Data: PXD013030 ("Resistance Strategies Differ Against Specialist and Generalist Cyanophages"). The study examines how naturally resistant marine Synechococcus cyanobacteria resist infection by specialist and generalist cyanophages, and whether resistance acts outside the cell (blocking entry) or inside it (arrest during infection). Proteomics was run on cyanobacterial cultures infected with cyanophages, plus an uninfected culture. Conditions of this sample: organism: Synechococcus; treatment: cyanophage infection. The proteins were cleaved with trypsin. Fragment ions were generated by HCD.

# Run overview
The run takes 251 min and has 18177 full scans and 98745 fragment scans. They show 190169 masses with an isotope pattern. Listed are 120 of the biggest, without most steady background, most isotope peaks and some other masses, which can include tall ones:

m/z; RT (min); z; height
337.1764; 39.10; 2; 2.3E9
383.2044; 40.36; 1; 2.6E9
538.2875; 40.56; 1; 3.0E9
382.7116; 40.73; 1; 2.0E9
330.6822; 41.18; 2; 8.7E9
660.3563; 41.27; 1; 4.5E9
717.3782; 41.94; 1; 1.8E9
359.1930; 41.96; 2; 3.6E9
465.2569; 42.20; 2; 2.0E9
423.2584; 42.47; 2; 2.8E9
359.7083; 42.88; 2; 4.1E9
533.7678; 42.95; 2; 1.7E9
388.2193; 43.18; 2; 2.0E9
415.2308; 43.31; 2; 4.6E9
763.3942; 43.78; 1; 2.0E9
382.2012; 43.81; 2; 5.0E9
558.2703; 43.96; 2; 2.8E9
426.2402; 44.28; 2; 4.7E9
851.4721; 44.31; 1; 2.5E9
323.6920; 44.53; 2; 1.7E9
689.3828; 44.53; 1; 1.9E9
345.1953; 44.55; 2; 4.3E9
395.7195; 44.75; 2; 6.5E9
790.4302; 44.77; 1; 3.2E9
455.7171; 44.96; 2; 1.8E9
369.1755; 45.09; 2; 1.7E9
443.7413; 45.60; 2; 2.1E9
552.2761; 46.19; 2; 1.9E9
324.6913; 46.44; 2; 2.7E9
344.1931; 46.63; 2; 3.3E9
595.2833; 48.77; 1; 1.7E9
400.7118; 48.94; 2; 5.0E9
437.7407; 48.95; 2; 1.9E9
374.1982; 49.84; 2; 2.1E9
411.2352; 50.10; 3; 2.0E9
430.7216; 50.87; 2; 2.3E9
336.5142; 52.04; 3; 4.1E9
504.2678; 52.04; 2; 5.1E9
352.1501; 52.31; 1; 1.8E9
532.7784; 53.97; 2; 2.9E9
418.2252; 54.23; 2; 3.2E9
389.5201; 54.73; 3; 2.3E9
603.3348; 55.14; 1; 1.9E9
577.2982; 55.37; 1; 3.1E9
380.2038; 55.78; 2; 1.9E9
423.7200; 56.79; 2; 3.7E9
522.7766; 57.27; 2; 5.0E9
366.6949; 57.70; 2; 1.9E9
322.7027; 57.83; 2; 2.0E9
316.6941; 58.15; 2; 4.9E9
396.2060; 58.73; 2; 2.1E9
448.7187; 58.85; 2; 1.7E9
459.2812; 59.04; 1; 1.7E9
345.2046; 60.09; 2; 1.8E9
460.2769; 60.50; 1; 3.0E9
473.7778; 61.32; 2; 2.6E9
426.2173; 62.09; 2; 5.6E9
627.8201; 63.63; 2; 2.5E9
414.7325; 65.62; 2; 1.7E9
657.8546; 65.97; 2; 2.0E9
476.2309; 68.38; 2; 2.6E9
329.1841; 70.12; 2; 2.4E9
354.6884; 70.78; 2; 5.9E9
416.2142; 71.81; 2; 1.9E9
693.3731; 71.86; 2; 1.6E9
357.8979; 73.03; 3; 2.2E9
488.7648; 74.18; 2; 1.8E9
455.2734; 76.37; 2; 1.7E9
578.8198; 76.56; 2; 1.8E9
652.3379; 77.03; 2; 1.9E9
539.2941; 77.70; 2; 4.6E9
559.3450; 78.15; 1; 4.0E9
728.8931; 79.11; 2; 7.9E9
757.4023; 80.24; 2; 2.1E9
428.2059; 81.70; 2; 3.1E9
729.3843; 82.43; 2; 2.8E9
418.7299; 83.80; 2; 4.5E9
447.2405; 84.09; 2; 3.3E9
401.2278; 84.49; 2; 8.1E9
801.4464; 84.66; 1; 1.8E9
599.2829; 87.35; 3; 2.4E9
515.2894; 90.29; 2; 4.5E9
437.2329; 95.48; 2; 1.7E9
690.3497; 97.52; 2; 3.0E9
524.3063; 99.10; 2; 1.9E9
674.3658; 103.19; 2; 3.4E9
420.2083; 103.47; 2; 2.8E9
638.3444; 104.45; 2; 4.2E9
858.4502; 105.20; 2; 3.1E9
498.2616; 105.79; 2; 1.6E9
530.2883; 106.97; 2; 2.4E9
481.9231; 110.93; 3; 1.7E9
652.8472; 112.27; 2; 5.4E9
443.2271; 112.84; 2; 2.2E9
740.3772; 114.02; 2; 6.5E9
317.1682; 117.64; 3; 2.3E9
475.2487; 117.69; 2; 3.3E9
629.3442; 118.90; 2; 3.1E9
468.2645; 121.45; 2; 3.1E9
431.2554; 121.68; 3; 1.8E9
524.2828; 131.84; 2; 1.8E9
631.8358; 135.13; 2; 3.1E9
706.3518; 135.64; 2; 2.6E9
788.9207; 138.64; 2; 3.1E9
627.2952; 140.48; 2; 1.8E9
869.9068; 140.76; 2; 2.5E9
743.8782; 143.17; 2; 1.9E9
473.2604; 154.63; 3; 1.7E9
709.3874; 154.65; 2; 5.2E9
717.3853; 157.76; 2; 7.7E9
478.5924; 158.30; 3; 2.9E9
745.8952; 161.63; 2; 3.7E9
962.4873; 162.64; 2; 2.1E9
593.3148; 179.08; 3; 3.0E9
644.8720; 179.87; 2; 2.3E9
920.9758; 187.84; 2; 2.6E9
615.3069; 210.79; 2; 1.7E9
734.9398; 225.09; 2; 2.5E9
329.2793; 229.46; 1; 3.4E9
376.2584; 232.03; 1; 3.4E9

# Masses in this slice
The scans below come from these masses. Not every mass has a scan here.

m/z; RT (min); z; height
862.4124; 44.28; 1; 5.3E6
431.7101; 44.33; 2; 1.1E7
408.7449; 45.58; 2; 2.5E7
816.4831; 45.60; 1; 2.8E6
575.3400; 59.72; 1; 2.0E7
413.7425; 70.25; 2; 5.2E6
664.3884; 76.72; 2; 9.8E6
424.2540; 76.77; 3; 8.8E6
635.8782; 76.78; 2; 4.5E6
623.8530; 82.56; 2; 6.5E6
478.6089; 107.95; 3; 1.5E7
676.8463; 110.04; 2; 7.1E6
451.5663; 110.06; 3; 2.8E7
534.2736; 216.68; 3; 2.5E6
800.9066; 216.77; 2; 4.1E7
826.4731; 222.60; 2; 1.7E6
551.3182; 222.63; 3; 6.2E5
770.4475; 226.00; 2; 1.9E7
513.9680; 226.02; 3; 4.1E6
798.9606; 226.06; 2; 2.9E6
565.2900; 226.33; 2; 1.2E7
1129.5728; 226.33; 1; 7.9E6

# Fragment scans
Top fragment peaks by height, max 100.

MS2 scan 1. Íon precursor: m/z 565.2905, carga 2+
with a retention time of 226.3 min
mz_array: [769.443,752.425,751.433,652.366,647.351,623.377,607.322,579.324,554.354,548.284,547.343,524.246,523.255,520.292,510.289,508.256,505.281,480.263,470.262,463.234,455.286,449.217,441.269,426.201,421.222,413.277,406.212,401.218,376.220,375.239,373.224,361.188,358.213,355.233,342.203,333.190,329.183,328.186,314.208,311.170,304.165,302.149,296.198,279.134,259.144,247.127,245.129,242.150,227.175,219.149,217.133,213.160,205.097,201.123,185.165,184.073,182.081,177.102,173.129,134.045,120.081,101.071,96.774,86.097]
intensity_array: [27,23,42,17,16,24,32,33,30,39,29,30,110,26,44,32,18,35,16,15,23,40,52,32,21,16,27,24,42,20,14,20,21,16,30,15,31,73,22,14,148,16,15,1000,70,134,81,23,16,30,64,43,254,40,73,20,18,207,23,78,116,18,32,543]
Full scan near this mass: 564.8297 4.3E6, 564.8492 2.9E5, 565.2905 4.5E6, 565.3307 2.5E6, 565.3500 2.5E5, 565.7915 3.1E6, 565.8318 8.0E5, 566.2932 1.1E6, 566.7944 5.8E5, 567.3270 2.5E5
Peak labels: 182.081 = y1 +Y; 279.134 = y2 +P; 426.201 = y3 +F; 523.255 = y4 +P; 205.097 = b2 +GF; 304.165 = b3 +V; 508.256 = b5 +FG; 607.322 = b6 +V; 177.102 = a2; 480.263 = a5; 579.324 = a6; 217.133 = internal-PF-CO; 245.129 = internal-PF; 401.218 = internal-FGVP; 120.081 = immonium F
Peptide call: GFVFGVPFPY
Match probability: 99%

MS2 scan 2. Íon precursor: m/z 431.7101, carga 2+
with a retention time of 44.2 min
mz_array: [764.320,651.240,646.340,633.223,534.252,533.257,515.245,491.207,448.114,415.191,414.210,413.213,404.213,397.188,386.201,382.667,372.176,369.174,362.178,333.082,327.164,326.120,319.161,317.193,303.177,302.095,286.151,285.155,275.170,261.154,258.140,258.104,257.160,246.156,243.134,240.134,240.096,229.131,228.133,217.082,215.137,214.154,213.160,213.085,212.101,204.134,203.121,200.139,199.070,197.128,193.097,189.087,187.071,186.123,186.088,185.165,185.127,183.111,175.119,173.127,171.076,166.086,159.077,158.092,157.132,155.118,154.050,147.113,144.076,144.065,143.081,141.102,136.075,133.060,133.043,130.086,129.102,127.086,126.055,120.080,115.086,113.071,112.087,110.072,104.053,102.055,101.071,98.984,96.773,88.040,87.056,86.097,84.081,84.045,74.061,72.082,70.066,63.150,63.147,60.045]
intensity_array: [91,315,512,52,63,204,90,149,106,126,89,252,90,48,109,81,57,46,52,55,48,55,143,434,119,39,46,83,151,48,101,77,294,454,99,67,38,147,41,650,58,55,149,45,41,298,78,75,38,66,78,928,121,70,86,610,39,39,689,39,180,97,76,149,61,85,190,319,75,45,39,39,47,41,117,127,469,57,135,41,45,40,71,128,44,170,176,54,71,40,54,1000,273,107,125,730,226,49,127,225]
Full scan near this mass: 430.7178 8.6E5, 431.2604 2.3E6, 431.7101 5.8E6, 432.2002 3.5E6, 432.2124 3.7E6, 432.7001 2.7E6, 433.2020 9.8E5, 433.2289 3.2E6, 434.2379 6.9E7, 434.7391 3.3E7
Peak labels: 147.113 = y1 +K; 275.170 = y2 +Q; 404.213 = y3 +E; 533.257 = y4 +E; 646.340 = y5 +L; 217.082 = b2 +SE; 129.102 = y1-H2O; 130.086 = y1-NH3; 257.160 = y2-H2O; 386.201 = y3-H2O; 515.245 = y4-H2O; 199.070 = b2-H2O; 60.045 = a1; 189.087 = a2; 372.176 = internal-ELE; 84.045 = immonium E-H2O; 84.081 = immonium K-NH3; 86.097 = immonium L/I; 101.071 = immonium Q; 102.055 = immonium E
Peptide call: SELEEQK
Match probability: 99%

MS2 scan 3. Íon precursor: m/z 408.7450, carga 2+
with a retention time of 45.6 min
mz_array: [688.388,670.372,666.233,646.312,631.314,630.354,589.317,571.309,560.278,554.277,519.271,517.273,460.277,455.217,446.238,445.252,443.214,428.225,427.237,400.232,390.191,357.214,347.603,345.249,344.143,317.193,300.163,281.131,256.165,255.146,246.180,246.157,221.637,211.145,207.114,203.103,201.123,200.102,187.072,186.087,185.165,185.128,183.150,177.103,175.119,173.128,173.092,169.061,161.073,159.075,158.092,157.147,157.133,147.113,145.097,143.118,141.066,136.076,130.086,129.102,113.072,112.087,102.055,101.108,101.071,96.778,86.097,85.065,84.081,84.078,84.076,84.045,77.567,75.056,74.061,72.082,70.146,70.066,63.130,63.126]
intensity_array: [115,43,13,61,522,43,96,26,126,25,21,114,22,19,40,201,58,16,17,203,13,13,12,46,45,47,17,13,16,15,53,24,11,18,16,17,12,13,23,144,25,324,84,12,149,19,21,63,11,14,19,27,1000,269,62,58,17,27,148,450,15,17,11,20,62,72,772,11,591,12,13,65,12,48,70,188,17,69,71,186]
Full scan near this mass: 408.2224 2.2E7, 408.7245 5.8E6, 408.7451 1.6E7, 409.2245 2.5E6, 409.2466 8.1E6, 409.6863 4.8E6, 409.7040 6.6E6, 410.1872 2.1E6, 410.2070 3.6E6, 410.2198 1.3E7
Peak labels: 147.113 = y1 +K; 246.180 = y2 +V; 345.249 = y3 +V; 460.277 = y4 +D; 589.317 = y5 +E; 688.388 = y6 +V; 357.214 = b3 +KVE; 571.309 = b5 +DV; 670.372 = b6 +V; 129.102 = y1-H2O; 130.086 = y1-NH3; 221.637 = y4-H2O++; 211.145 = b2-NH3; 455.217 = b4-NH3; 554.277 = b5-NH3; 101.108 = a1; 400.232 = precursor-NH3++; 72.082 = immonium V; 84.045 = immonium E-H2O; 84.081 = immonium K-NH3; 102.055 = immonium E
Peptide call: KVEDVVK
Match probability: 99%

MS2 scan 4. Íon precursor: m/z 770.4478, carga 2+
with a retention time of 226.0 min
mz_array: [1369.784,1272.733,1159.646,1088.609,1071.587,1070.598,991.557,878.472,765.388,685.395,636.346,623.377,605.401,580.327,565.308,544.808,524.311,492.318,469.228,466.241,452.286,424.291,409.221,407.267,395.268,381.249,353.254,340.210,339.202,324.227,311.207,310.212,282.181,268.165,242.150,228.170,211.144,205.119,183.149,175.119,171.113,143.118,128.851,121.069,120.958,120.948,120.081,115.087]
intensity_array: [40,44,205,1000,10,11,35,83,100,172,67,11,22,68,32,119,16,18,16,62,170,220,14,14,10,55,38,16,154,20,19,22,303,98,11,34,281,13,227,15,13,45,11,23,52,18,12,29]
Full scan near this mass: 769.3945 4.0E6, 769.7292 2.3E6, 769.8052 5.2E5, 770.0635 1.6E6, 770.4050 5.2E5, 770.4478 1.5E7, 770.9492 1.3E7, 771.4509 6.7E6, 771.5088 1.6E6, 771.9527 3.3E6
Peak labels: 175.119 = y1 +R; 409.221 = y3 +SF; 466.241 = y4 +G; 565.308 = y5 +V; 636.346 = y6 +A; 765.388 = y7 +E; 878.472 = y8 +L; 991.557 = y9 +L; 1088.609 = y10 +P; 544.808 = y10++; 1159.646 = y11 +A; 580.327 = y11++; 1272.733 = y12 +L; 1369.784 = y13 +P; 685.395 = y13++; 171.113 = b2 +GL; 268.165 = b3 +P; 381.249 = b4 +L; 452.286 = b5 +A; 1070.598 = y10-H2O; 1071.587 = y10-NH3; 143.118 = a2; 353.254 = a4; 424.291 = a5; 183.149 = internal-LP-CO; 211.144 = internal-LP; 282.181 = internal-PLA; 324.227 = internal-LPL; 395.268 = internal-LPLA; 492.318 = internal-PLAPL; 524.311 = internal-PLLEA; 605.401 = internal-PLAPLL; 623.377 = internal-PLLEAV; 120.081 = immonium F
Peptide call: GLPLAPLLEAVGSFR
Match probability: 99%

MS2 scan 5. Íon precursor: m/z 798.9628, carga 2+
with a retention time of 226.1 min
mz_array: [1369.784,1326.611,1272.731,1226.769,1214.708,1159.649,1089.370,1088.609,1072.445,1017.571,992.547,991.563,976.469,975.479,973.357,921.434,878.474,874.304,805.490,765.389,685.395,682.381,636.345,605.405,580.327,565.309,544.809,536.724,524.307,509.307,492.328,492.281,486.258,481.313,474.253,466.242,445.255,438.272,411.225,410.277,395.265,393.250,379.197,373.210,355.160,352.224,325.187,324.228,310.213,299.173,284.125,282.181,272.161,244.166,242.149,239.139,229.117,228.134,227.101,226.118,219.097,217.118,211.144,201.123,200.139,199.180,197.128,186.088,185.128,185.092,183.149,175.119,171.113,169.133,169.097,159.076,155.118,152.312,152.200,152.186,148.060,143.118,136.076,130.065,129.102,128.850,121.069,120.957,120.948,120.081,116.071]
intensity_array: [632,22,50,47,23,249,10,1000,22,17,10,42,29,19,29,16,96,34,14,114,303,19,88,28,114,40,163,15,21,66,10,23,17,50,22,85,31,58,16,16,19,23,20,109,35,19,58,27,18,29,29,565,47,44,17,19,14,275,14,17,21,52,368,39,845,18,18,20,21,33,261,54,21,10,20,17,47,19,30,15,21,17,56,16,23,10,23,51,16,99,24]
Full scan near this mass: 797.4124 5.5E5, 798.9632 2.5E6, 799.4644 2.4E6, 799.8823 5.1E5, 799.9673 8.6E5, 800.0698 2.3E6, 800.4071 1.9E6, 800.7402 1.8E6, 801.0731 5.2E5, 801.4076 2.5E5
Relative to scan 4, the neutral mass is about 57.03 Da heavier. The peaks in common include that scan's y9, y10, y10++, y11, y11++, y12, y13 and y13++. Moved by the same mass: scan 4's b3 to 325.187, b4 to 438.272, b5 to 509.307.
Peak labels: 175.119 = y1 +R; 466.242 = y4 +GSF; 565.309 = y5 +V; 636.345 = y6 +A; 765.389 = y7 +E; 878.474 = y8 +L; 991.563 = y9 +L; 1088.609 = y10 +P; 544.809 = y10++; 1159.649 = y11 +A; 580.327 = y11++; 1272.731 = y12 +L; 1369.784 = y13 +P; 685.395 = y13++; 228.134 = b2 +[Carbamidomethyl]-GL; 325.187 = b3 +P; 438.272 = b4 +L; 509.307 = b5 +A; 200.139 = a2; 410.277 = a4; 481.313 = a5; 143.118 = internal-AV-CO; 169.097 = internal-AP; 171.113 = internal-AV; 183.149 = internal-LP-CO; 185.128 = internal-LA; 211.144 = internal-LP; 282.181 = internal-PLA; 324.228 = internal-LPL; 395.265 = internal-LPLA; 524.307 = internal-PLLEA; 605.405 = internal-PLAPLL; 120.081 = immonium F
Peptide call: [Carbamidomethyl]-GLPLAPLLEAVGSFR
Match probability: 60%

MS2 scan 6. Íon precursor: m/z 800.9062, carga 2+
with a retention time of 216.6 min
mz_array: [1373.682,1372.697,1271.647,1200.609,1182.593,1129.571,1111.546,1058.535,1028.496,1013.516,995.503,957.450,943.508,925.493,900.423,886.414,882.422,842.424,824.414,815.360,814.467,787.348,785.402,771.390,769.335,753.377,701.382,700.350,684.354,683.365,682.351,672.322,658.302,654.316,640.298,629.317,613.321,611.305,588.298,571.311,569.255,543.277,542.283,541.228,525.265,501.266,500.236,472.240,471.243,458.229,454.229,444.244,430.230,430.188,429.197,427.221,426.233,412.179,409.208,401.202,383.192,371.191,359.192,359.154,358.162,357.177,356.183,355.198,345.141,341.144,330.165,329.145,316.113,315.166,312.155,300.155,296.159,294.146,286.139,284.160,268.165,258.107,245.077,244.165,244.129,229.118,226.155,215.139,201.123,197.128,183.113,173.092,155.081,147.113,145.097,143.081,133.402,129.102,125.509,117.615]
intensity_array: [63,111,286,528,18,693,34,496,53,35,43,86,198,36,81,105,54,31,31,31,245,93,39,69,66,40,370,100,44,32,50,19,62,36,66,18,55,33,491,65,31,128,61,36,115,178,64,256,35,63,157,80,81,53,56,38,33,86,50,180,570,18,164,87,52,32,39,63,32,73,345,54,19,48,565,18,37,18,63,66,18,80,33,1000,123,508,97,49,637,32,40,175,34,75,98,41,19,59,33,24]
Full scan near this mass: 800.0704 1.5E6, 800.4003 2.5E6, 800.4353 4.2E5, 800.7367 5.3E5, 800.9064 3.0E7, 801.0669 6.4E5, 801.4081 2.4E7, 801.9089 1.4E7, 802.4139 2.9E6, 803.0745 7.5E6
Peak labels: 147.113 = y1 +K; 244.165 = y2 +P; 359.192 = y3 +D; 430.230 = y4 +A; 501.266 = y5 +A; 588.298 = y6 +S; 701.382 = y7 +L; 814.467 = y8 +L; 943.508 = y9 +E; 1058.535 = y10 +D; 1129.571 = y11 +A; 1200.609 = y12 +A; 1271.647 = y13 +A; 1372.697 = y14 +T; 229.118 = b2 +DL; 330.165 = b3 +T; 401.202 = b4 +A; 472.240 = b5 +A; 543.277 = b6 +A; 658.302 = b7 +D; 787.348 = b8 +E; 900.423 = b9 +L; 1013.516 = b10 +L; 129.102 = y1-H2O; 226.155 = y2-H2O; 683.365 = y7-H2O; 684.354 = y7-NH3; 925.493 = y9-H2O; 1182.593 = y12-H2O; 312.155 = b3-H2O; 383.192 = b4-H2O; 454.229 = b5-H2O; 525.265 = b6-H2O; 640.298 = b7-H2O; 769.335 = b8-H2O; 882.422 = b9-H2O; 995.503 = b10-H2O; 201.123 = a2; 444.244 = a5; 143.081 = internal-AA; 145.097 = internal-TA-CO; 155.081 = internal-TA-H2O; 173.092 = internal-TA; 197.128 = internal-LT-H2O; 215.139 = internal-LT; 244.129 = internal-TAA; 245.077 = internal-DE; 258.107 = internal-AAD; 315.166 = internal-TAAA; 316.113 = internal-ADE; 329.145 = internal-AAAD; 345.141 = internal-SAAD; 358.162 = internal-DEL; 429.197 = internal-ADEL; 471.243 = internal-DELL
Peptide call: DLTAAADELLSAADPK
Match probability: 99%

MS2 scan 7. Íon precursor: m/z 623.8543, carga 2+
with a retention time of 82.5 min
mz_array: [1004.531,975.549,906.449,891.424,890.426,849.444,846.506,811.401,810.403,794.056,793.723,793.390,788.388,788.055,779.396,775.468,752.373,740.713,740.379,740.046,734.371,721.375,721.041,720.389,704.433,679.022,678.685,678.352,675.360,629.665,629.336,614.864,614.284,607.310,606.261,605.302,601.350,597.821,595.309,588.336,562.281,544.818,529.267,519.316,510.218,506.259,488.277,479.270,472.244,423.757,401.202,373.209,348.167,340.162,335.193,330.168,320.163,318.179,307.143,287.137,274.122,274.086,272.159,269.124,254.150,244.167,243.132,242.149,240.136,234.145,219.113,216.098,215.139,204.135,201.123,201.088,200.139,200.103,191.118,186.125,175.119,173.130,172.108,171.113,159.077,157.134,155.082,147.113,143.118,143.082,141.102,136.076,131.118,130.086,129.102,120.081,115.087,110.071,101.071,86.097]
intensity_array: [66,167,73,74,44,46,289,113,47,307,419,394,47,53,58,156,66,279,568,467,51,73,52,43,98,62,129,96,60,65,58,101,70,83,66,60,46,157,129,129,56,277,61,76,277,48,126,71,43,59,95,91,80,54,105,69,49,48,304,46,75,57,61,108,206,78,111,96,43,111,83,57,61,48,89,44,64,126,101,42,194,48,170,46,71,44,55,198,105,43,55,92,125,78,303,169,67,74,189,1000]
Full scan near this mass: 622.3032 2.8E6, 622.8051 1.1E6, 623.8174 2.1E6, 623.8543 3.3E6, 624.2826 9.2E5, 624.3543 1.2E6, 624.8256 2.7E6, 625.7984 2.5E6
Peak labels: 147.113 = y1 +K; 234.145 = y2 +S; 335.193 = y3 +T; 519.316 = y5 +AL; 704.433 = y6 +K[Carbamidomethyl]; 775.468 = y7 +A; 846.506 = y8 +A; 423.757 = y8++; 975.549 = y9 +E; 488.277 = y9++; 544.818 = y10++ +L; 588.336 = y11++ +S; 159.077 = b2 +AS; 272.159 = b3 +L; 401.202 = b4 +E; 472.244 = b5 +A; 129.102 = y1-H2O; 130.086 = y1-NH3; 479.270 = y9-H2O++; 254.150 = b3-H2O; 244.167 = a3; 373.209 = a4; 330.168 = internal-SLE; 86.097 = immonium L/I
Peptide call: ASLEAAK[Carbamidomethyl]ALTSK
Match probability: 90%

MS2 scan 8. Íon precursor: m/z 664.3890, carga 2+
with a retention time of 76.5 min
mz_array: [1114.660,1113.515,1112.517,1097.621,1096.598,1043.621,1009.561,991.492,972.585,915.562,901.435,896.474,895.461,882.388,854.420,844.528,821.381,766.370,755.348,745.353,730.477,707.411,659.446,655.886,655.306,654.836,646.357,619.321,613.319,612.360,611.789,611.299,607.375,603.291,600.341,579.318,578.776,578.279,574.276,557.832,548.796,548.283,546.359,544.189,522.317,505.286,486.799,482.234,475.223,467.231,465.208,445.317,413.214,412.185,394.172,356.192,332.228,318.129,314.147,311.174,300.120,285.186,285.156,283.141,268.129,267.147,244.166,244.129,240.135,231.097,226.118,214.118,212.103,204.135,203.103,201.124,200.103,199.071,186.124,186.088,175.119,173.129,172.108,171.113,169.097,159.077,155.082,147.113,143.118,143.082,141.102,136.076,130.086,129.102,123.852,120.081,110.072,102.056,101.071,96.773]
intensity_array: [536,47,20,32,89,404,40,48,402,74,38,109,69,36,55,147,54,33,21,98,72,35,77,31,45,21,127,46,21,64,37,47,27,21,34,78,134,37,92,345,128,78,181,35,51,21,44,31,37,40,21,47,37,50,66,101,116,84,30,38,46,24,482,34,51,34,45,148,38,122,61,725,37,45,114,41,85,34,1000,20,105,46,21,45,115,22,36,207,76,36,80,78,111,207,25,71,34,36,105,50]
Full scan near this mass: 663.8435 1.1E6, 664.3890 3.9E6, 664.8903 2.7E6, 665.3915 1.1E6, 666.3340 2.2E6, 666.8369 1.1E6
Peak labels: 147.113 = y1 +K; 332.228 = y2 +K[Carbamidomethyl]; 445.317 = y3 +L; 546.359 = y4 +T; 659.446 = y5 +I; 730.477 = y6 +A; 844.528 = y7 +N; 915.562 = y8 +A; 972.585 = y9 +G; 486.799 = y9++; 1043.621 = y10 +A; 522.317 = y10++; 1114.660 = y11 +A; 557.832 = y11++; 607.375 = y12++ +V; 214.118 = b2 +NV; 285.156 = b3 +A; 356.192 = b4 +A; 413.214 = b5 +G; 129.102 = y1-H2O; 130.086 = y1-NH3; 1097.621 = y11-NH3; 267.147 = b3-H2O; 268.129 = b3-NH3; 467.231 = b6-NH3; 186.124 = a2; 143.082 = internal-AA; 143.118 = internal-VA-CO; 171.113 = internal-VA; 186.088 = internal-AN; 200.103 = internal-AAG; 314.147 = internal-AGAN
Peptide call: NVAAGANAITLK[Carbamidomethyl]K
Match probability: 75%

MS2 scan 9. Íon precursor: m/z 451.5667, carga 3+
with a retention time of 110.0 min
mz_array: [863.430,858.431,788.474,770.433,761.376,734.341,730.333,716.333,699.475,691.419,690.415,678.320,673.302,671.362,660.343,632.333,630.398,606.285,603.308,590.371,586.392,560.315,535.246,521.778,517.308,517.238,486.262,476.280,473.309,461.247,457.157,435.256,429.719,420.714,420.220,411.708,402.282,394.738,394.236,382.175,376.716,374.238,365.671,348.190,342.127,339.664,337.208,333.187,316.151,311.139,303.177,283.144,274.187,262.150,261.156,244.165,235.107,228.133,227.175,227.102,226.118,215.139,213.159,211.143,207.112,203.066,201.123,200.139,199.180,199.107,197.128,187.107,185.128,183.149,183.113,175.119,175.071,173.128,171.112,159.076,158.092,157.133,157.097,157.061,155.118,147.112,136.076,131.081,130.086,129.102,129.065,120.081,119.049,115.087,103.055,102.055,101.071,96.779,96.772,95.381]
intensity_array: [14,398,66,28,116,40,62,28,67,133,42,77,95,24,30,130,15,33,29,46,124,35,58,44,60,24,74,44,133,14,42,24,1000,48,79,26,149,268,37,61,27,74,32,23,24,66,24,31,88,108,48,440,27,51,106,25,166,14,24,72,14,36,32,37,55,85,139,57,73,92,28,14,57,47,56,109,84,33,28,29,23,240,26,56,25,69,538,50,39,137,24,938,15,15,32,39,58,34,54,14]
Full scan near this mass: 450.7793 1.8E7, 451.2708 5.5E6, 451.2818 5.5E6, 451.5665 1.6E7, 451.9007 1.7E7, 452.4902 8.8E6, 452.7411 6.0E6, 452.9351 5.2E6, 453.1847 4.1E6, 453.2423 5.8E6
Peak labels: 147.112 = y1 +K; 402.282 = y3 +VR; 517.308 = y4 +D; 632.333 = y5 +D; 761.376 = y6 +E; 858.431 = y7 +P; 429.719 = y7++; 486.262 = y8++ +L; 521.778 = y9++ +A; 348.190 = y9+++; 603.308 = y10++ +Y; 311.139 = b2 +FY; 382.175 = b3 +A; 129.102 = y1-H2O; 130.086 = y1-NH3; 420.714 = y7-H2O++; 283.144 = a2; 157.133 = internal-AL-CO; 183.149 = internal-LP-CO; 185.128 = internal-AL; 199.107 = internal-PE-CO; 207.112 = internal-YA-CO; 211.143 = internal-LP; 227.102 = internal-PE; 235.107 = internal-YA; 342.127 = internal-PED; 457.157 = internal-PEDD; 102.055 = immonium E; 120.081 = immonium F; 136.076 = immonium Y
Peptide call: FYALPEDDVRK
Match probability: 99%

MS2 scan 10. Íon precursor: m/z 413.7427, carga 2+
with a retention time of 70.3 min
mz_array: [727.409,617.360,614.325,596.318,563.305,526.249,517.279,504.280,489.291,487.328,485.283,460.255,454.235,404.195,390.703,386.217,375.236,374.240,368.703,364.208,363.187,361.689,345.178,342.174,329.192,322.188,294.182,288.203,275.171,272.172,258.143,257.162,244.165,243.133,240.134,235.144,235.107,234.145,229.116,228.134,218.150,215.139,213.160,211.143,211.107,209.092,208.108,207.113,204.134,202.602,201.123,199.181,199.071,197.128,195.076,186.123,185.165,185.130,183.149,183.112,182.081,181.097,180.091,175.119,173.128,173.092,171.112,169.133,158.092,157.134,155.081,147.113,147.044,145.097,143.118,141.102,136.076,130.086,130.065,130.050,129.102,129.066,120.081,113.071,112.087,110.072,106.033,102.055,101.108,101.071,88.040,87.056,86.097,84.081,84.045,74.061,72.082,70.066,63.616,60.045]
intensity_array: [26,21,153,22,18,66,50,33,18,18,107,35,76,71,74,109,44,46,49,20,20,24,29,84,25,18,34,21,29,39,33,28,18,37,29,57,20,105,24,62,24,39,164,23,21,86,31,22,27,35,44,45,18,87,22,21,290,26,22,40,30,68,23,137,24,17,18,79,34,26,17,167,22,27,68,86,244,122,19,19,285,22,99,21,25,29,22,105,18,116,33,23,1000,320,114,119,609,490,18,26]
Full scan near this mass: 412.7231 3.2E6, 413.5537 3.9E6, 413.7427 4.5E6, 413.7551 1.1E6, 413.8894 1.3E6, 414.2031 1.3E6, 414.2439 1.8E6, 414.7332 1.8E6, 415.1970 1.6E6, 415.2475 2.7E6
Peak labels: 175.119 = y1 +R; 329.192 = y3 +PG; 386.217 = y4 +G; 485.283 = y5 +V; 614.325 = y6 +E; 727.409 = y7 +L; 364.208 = y7++; 213.160 = b2 +VL; 158.092 = y1-NH3; 596.318 = y6-H2O; 185.165 = a2; 155.081 = internal-GP; 201.123 = internal-EV-CO; 211.107 = internal-EV-H2O; 215.139 = internal-LE-CO; 229.116 = internal-EV; 243.133 = internal-LE; 70.066 = immonium P; 72.082 = immonium V; 84.045 = immonium E-H2O; 86.097 = immonium L/I; 102.055 = immonium E; 112.087 = immonium R-NH3
Peptide call: VLEVGPGR
Match probability: 98%

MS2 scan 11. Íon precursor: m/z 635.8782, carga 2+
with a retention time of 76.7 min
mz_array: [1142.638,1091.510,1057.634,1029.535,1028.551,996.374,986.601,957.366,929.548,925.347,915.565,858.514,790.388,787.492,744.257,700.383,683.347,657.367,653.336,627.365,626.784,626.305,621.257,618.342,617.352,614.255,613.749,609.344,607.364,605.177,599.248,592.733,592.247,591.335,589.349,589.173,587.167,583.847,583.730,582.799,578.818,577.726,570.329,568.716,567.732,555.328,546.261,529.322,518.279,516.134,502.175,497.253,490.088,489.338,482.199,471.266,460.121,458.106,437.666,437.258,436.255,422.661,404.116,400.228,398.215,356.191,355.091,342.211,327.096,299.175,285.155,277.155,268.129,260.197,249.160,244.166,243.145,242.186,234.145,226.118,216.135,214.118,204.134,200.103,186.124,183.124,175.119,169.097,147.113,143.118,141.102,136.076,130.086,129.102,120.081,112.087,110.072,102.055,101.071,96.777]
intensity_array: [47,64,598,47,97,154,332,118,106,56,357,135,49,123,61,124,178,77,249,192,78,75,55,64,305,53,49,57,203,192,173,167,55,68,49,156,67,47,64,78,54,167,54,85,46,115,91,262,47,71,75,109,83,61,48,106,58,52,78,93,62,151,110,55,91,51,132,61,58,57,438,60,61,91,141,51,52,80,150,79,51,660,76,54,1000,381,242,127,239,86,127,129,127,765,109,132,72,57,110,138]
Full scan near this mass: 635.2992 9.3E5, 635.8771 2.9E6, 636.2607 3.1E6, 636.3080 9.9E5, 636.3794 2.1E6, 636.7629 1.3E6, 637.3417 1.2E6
Peak labels: 147.113 = y1 +K; 489.338 = y4 +TLK; 915.565 = y9; 986.601 = y10 +A; 1057.634 = y11 +A; 529.322 = y11++; 214.118 = b2 +NV; 285.155 = b3 +A; 356.191 = b4 +A; 129.102 = y1-H2O; 130.086 = y1-NH3; 268.129 = b3-NH3; 186.124 = a2; 627.365 = precursor-NH3++; 200.103 = internal-AAG
Peptide call: NVAAGANAITLKK
Match probability: 98%

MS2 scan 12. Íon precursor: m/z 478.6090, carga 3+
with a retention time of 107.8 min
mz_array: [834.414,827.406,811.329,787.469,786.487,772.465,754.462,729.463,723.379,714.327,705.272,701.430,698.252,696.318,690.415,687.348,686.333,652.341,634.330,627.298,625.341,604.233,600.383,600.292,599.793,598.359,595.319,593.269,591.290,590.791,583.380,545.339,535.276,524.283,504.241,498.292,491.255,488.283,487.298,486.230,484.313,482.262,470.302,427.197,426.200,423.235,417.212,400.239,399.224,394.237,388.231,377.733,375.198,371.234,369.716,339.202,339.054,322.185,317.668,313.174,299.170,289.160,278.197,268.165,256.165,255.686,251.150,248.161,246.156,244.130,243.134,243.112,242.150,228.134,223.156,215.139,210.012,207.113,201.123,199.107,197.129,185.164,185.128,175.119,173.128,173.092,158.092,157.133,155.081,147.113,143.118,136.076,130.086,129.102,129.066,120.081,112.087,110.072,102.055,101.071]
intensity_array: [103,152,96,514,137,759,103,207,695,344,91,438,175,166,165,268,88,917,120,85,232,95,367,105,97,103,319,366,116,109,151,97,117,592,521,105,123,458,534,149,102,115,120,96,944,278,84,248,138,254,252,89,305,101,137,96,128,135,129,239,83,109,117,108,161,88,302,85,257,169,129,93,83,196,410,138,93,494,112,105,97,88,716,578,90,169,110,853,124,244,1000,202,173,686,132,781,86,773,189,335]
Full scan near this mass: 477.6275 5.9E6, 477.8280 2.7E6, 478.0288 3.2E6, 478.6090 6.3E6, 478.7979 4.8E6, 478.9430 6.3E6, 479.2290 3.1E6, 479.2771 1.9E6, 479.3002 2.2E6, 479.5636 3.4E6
Peak labels: 175.119 = y1 +R; 322.185 = y2 +F; 423.235 = y3 +T; 524.283 = y4 +T; 595.319 = y5 +A; 652.341 = y6 +G; 723.379 = y7 +A; 484.313 = b4; 583.380 = b5 +V; 158.092 = y1-NH3; 289.160 = y5-H2O++; 634.330 = y6-H2O; 317.668 = y6-H2O++; 834.414 = y8-NH3; 299.170 = internal-VQA; 101.071 = immonium Q; 102.055 = immonium E; 112.087 = immonium R-NH3; 120.081 = immonium F
Peptide call: IKELVQAGATTFR
Match probability: 98%

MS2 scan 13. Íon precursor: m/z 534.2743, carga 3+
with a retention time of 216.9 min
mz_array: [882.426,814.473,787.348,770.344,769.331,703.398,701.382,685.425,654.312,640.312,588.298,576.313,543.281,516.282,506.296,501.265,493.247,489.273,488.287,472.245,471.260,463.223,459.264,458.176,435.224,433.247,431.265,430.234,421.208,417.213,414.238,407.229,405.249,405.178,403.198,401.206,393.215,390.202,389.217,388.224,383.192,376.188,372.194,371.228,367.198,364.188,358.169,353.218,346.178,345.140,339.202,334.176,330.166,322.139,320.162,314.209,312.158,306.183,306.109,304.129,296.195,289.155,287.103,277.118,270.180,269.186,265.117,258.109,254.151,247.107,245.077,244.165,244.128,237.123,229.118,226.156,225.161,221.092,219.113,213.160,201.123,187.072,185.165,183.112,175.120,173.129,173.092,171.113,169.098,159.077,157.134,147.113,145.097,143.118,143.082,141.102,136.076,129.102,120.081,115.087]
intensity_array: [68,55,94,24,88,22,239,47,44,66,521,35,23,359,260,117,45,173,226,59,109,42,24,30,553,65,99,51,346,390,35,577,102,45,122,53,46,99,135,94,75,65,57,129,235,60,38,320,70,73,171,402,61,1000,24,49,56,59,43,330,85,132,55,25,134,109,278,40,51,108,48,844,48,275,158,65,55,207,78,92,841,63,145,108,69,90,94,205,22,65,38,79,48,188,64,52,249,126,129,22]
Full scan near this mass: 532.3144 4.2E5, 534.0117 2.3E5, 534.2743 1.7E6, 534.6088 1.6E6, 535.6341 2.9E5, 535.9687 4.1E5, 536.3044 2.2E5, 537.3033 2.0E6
The same neutral mass as scan 6, at another charge and at about the same time. Recurring here: that scan's b8, y1, y2, y4, y5, y6, y7 and y8.
Peak labels: 147.113 = y1 +K; 244.165 = y2 +P; 430.234 = y4 +AD; 501.265 = y5 +A; 588.298 = y6 +S; 701.382 = y7 +L; 814.473 = y8 +L; 229.118 = b2 +DL; 330.166 = b3 +T; 401.206 = b4 +A; 472.245 = b5 +A; 543.281 = b6 +A; 787.348 = b8 +DE; 129.102 = y1-H2O; 226.156 = y2-H2O; 312.158 = b3-H2O; 383.192 = b4-H2O; 769.331 = b8-H2O; 882.426 = b9-H2O; 201.123 = a2; 244.128 = internal-TAA; 258.109 = internal-AAD; 296.195 = internal-LLS-H2O; 314.209 = internal-LLS; 345.140 = internal-SAAD
Peptide call: DLTAAADELLSAADPK
Match probability: 99%

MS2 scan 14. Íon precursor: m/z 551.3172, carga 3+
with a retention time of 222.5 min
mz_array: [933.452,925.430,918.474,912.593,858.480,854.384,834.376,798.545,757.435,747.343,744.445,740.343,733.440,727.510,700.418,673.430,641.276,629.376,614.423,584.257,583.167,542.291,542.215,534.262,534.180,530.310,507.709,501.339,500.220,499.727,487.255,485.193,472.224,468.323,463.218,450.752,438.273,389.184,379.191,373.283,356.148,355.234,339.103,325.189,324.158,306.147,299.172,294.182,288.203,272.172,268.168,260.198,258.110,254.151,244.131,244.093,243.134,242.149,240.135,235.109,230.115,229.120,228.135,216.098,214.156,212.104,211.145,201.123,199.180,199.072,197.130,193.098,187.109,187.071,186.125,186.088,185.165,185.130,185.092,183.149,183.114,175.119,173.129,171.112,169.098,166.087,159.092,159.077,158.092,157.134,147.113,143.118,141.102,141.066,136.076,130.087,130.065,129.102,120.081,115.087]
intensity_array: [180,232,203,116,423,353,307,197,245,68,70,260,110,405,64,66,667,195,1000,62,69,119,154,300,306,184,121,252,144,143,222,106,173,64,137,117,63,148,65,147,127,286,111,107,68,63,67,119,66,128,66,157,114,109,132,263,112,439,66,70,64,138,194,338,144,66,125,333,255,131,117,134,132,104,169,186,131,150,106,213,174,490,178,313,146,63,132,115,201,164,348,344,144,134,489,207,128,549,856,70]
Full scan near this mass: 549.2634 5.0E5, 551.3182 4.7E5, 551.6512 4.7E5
Peak labels: 147.113 = y1 +K; 260.198 = y2 +I; 373.283 = y3 +L; 501.339 = y4 +Q; 614.423 = y5 +I; 727.510 = y6 +L; 798.545 = y7 +A; 912.593 = y8 +N; 197.130 = b2 +VP; 584.257 = b5 +EEE; 641.276 = b6 +G; 740.343 = b7 +V; 854.384 = b8 +N; 925.430 = b9 +A; 129.102 = y1-H2O; 130.087 = y1-NH3; 299.172 = internal-NAL; 355.234 = internal-LIQ; 356.148 = internal-PEE
Peptide call: VPEEEGVNALIQLIK
Match probability: 90%

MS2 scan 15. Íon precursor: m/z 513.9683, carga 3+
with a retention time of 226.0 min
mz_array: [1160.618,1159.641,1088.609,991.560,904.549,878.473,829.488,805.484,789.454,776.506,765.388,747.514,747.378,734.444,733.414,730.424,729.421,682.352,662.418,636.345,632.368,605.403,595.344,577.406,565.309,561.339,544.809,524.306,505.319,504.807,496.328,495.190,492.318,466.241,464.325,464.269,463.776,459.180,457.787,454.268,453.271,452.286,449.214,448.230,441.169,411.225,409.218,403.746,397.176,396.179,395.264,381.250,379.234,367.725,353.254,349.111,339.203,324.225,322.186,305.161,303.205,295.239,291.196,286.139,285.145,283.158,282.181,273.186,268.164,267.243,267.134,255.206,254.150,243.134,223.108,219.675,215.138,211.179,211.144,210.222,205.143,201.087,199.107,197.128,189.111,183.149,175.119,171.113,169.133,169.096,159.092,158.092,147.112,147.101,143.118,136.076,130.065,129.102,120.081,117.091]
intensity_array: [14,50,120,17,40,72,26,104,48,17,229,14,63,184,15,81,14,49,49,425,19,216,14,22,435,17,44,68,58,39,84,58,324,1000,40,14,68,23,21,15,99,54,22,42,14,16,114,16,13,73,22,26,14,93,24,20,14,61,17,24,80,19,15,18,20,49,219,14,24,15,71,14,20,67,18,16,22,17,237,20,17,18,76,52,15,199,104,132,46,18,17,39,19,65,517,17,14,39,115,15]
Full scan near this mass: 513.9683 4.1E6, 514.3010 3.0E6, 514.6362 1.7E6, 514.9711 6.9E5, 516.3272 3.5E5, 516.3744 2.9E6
Same neutral mass as scan 4, at another charge and at about the same time. Shared peaks include scan 4's y5, y6, y7, y8, y9, y10, y10++ and y11.
Peak labels: 175.119 = y1 +R; 322.186 = y2 +F; 409.218 = y3 +S; 466.241 = y4 +G; 565.309 = y5 +V; 283.158 = y5++; 636.345 = y6 +A; 765.388 = y7 +E; 878.473 = y8 +L; 991.560 = y9 +L; 1088.609 = y10 +P; 544.809 = y10++; 1159.641 = y11 +A; 171.113 = b2 +GL; 268.164 = b3 +P; 381.250 = b4 +L; 452.286 = b5 +A; 662.418 = b7 +PL; 904.549 = b9 +LE; 158.092 = y1-NH3; 305.161 = y2-NH3; 448.230 = y4-H2O; 449.214 = y4-NH3; 747.378 = y7-H2O; 143.118 = a2; 353.254 = a4; 169.096 = internal-AP; 183.149 = internal-LP-CO; 201.087 = internal-EA; 211.144 = internal-LP; 215.138 = internal-LE-CO; 243.134 = internal-LE; 282.181 = internal-PLA; 324.225 = internal-LPL; 379.234 = internal-PLAP; 395.264 = internal-LPLA; 453.271 = internal-PLLE; 492.318 = internal-PLAPL; 524.306 = internal-PLLEA; 605.403 = internal-PLAPLL; 120.081 = immonium F
Peptide call: GLPLAPLLEAVGSFR
Match probability: 99%

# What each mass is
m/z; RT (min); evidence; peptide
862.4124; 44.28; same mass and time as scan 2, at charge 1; SELEEQK
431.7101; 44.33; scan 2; SELEEQK
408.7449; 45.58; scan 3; KVEDVVK
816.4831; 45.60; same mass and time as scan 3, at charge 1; KVEDVVK
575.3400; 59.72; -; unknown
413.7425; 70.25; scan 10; VLEVGPGR
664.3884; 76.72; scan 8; NVAAGANAITLK[Carbamidomethyl]K (uncertain)
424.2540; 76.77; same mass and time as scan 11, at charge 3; NVAAGANAITLKK
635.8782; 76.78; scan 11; NVAAGANAITLKK
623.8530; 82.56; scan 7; ASLEAAK[Carbamidomethyl]ALTSK
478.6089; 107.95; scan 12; IKELVQAGATTFR
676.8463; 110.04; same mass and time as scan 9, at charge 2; FYALPEDDVRK
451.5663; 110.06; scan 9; FYALPEDDVRK
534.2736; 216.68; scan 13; DLTAAADELLSAADPK
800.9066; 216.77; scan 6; DLTAAADELLSAADPK
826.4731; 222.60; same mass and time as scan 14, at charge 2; VPEEEGVNALIQLIK
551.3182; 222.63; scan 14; VPEEEGVNALIQLIK
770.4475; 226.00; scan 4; GLPLAPLLEAVGSFR
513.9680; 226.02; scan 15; GLPLAPLLEAVGSFR
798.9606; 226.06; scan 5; [Carbamidomethyl]-GLPLAPLLEAVGSFR (uncertain)
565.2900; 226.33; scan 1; GFVFGVPFPY
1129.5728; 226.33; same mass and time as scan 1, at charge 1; GFVFGVPFPY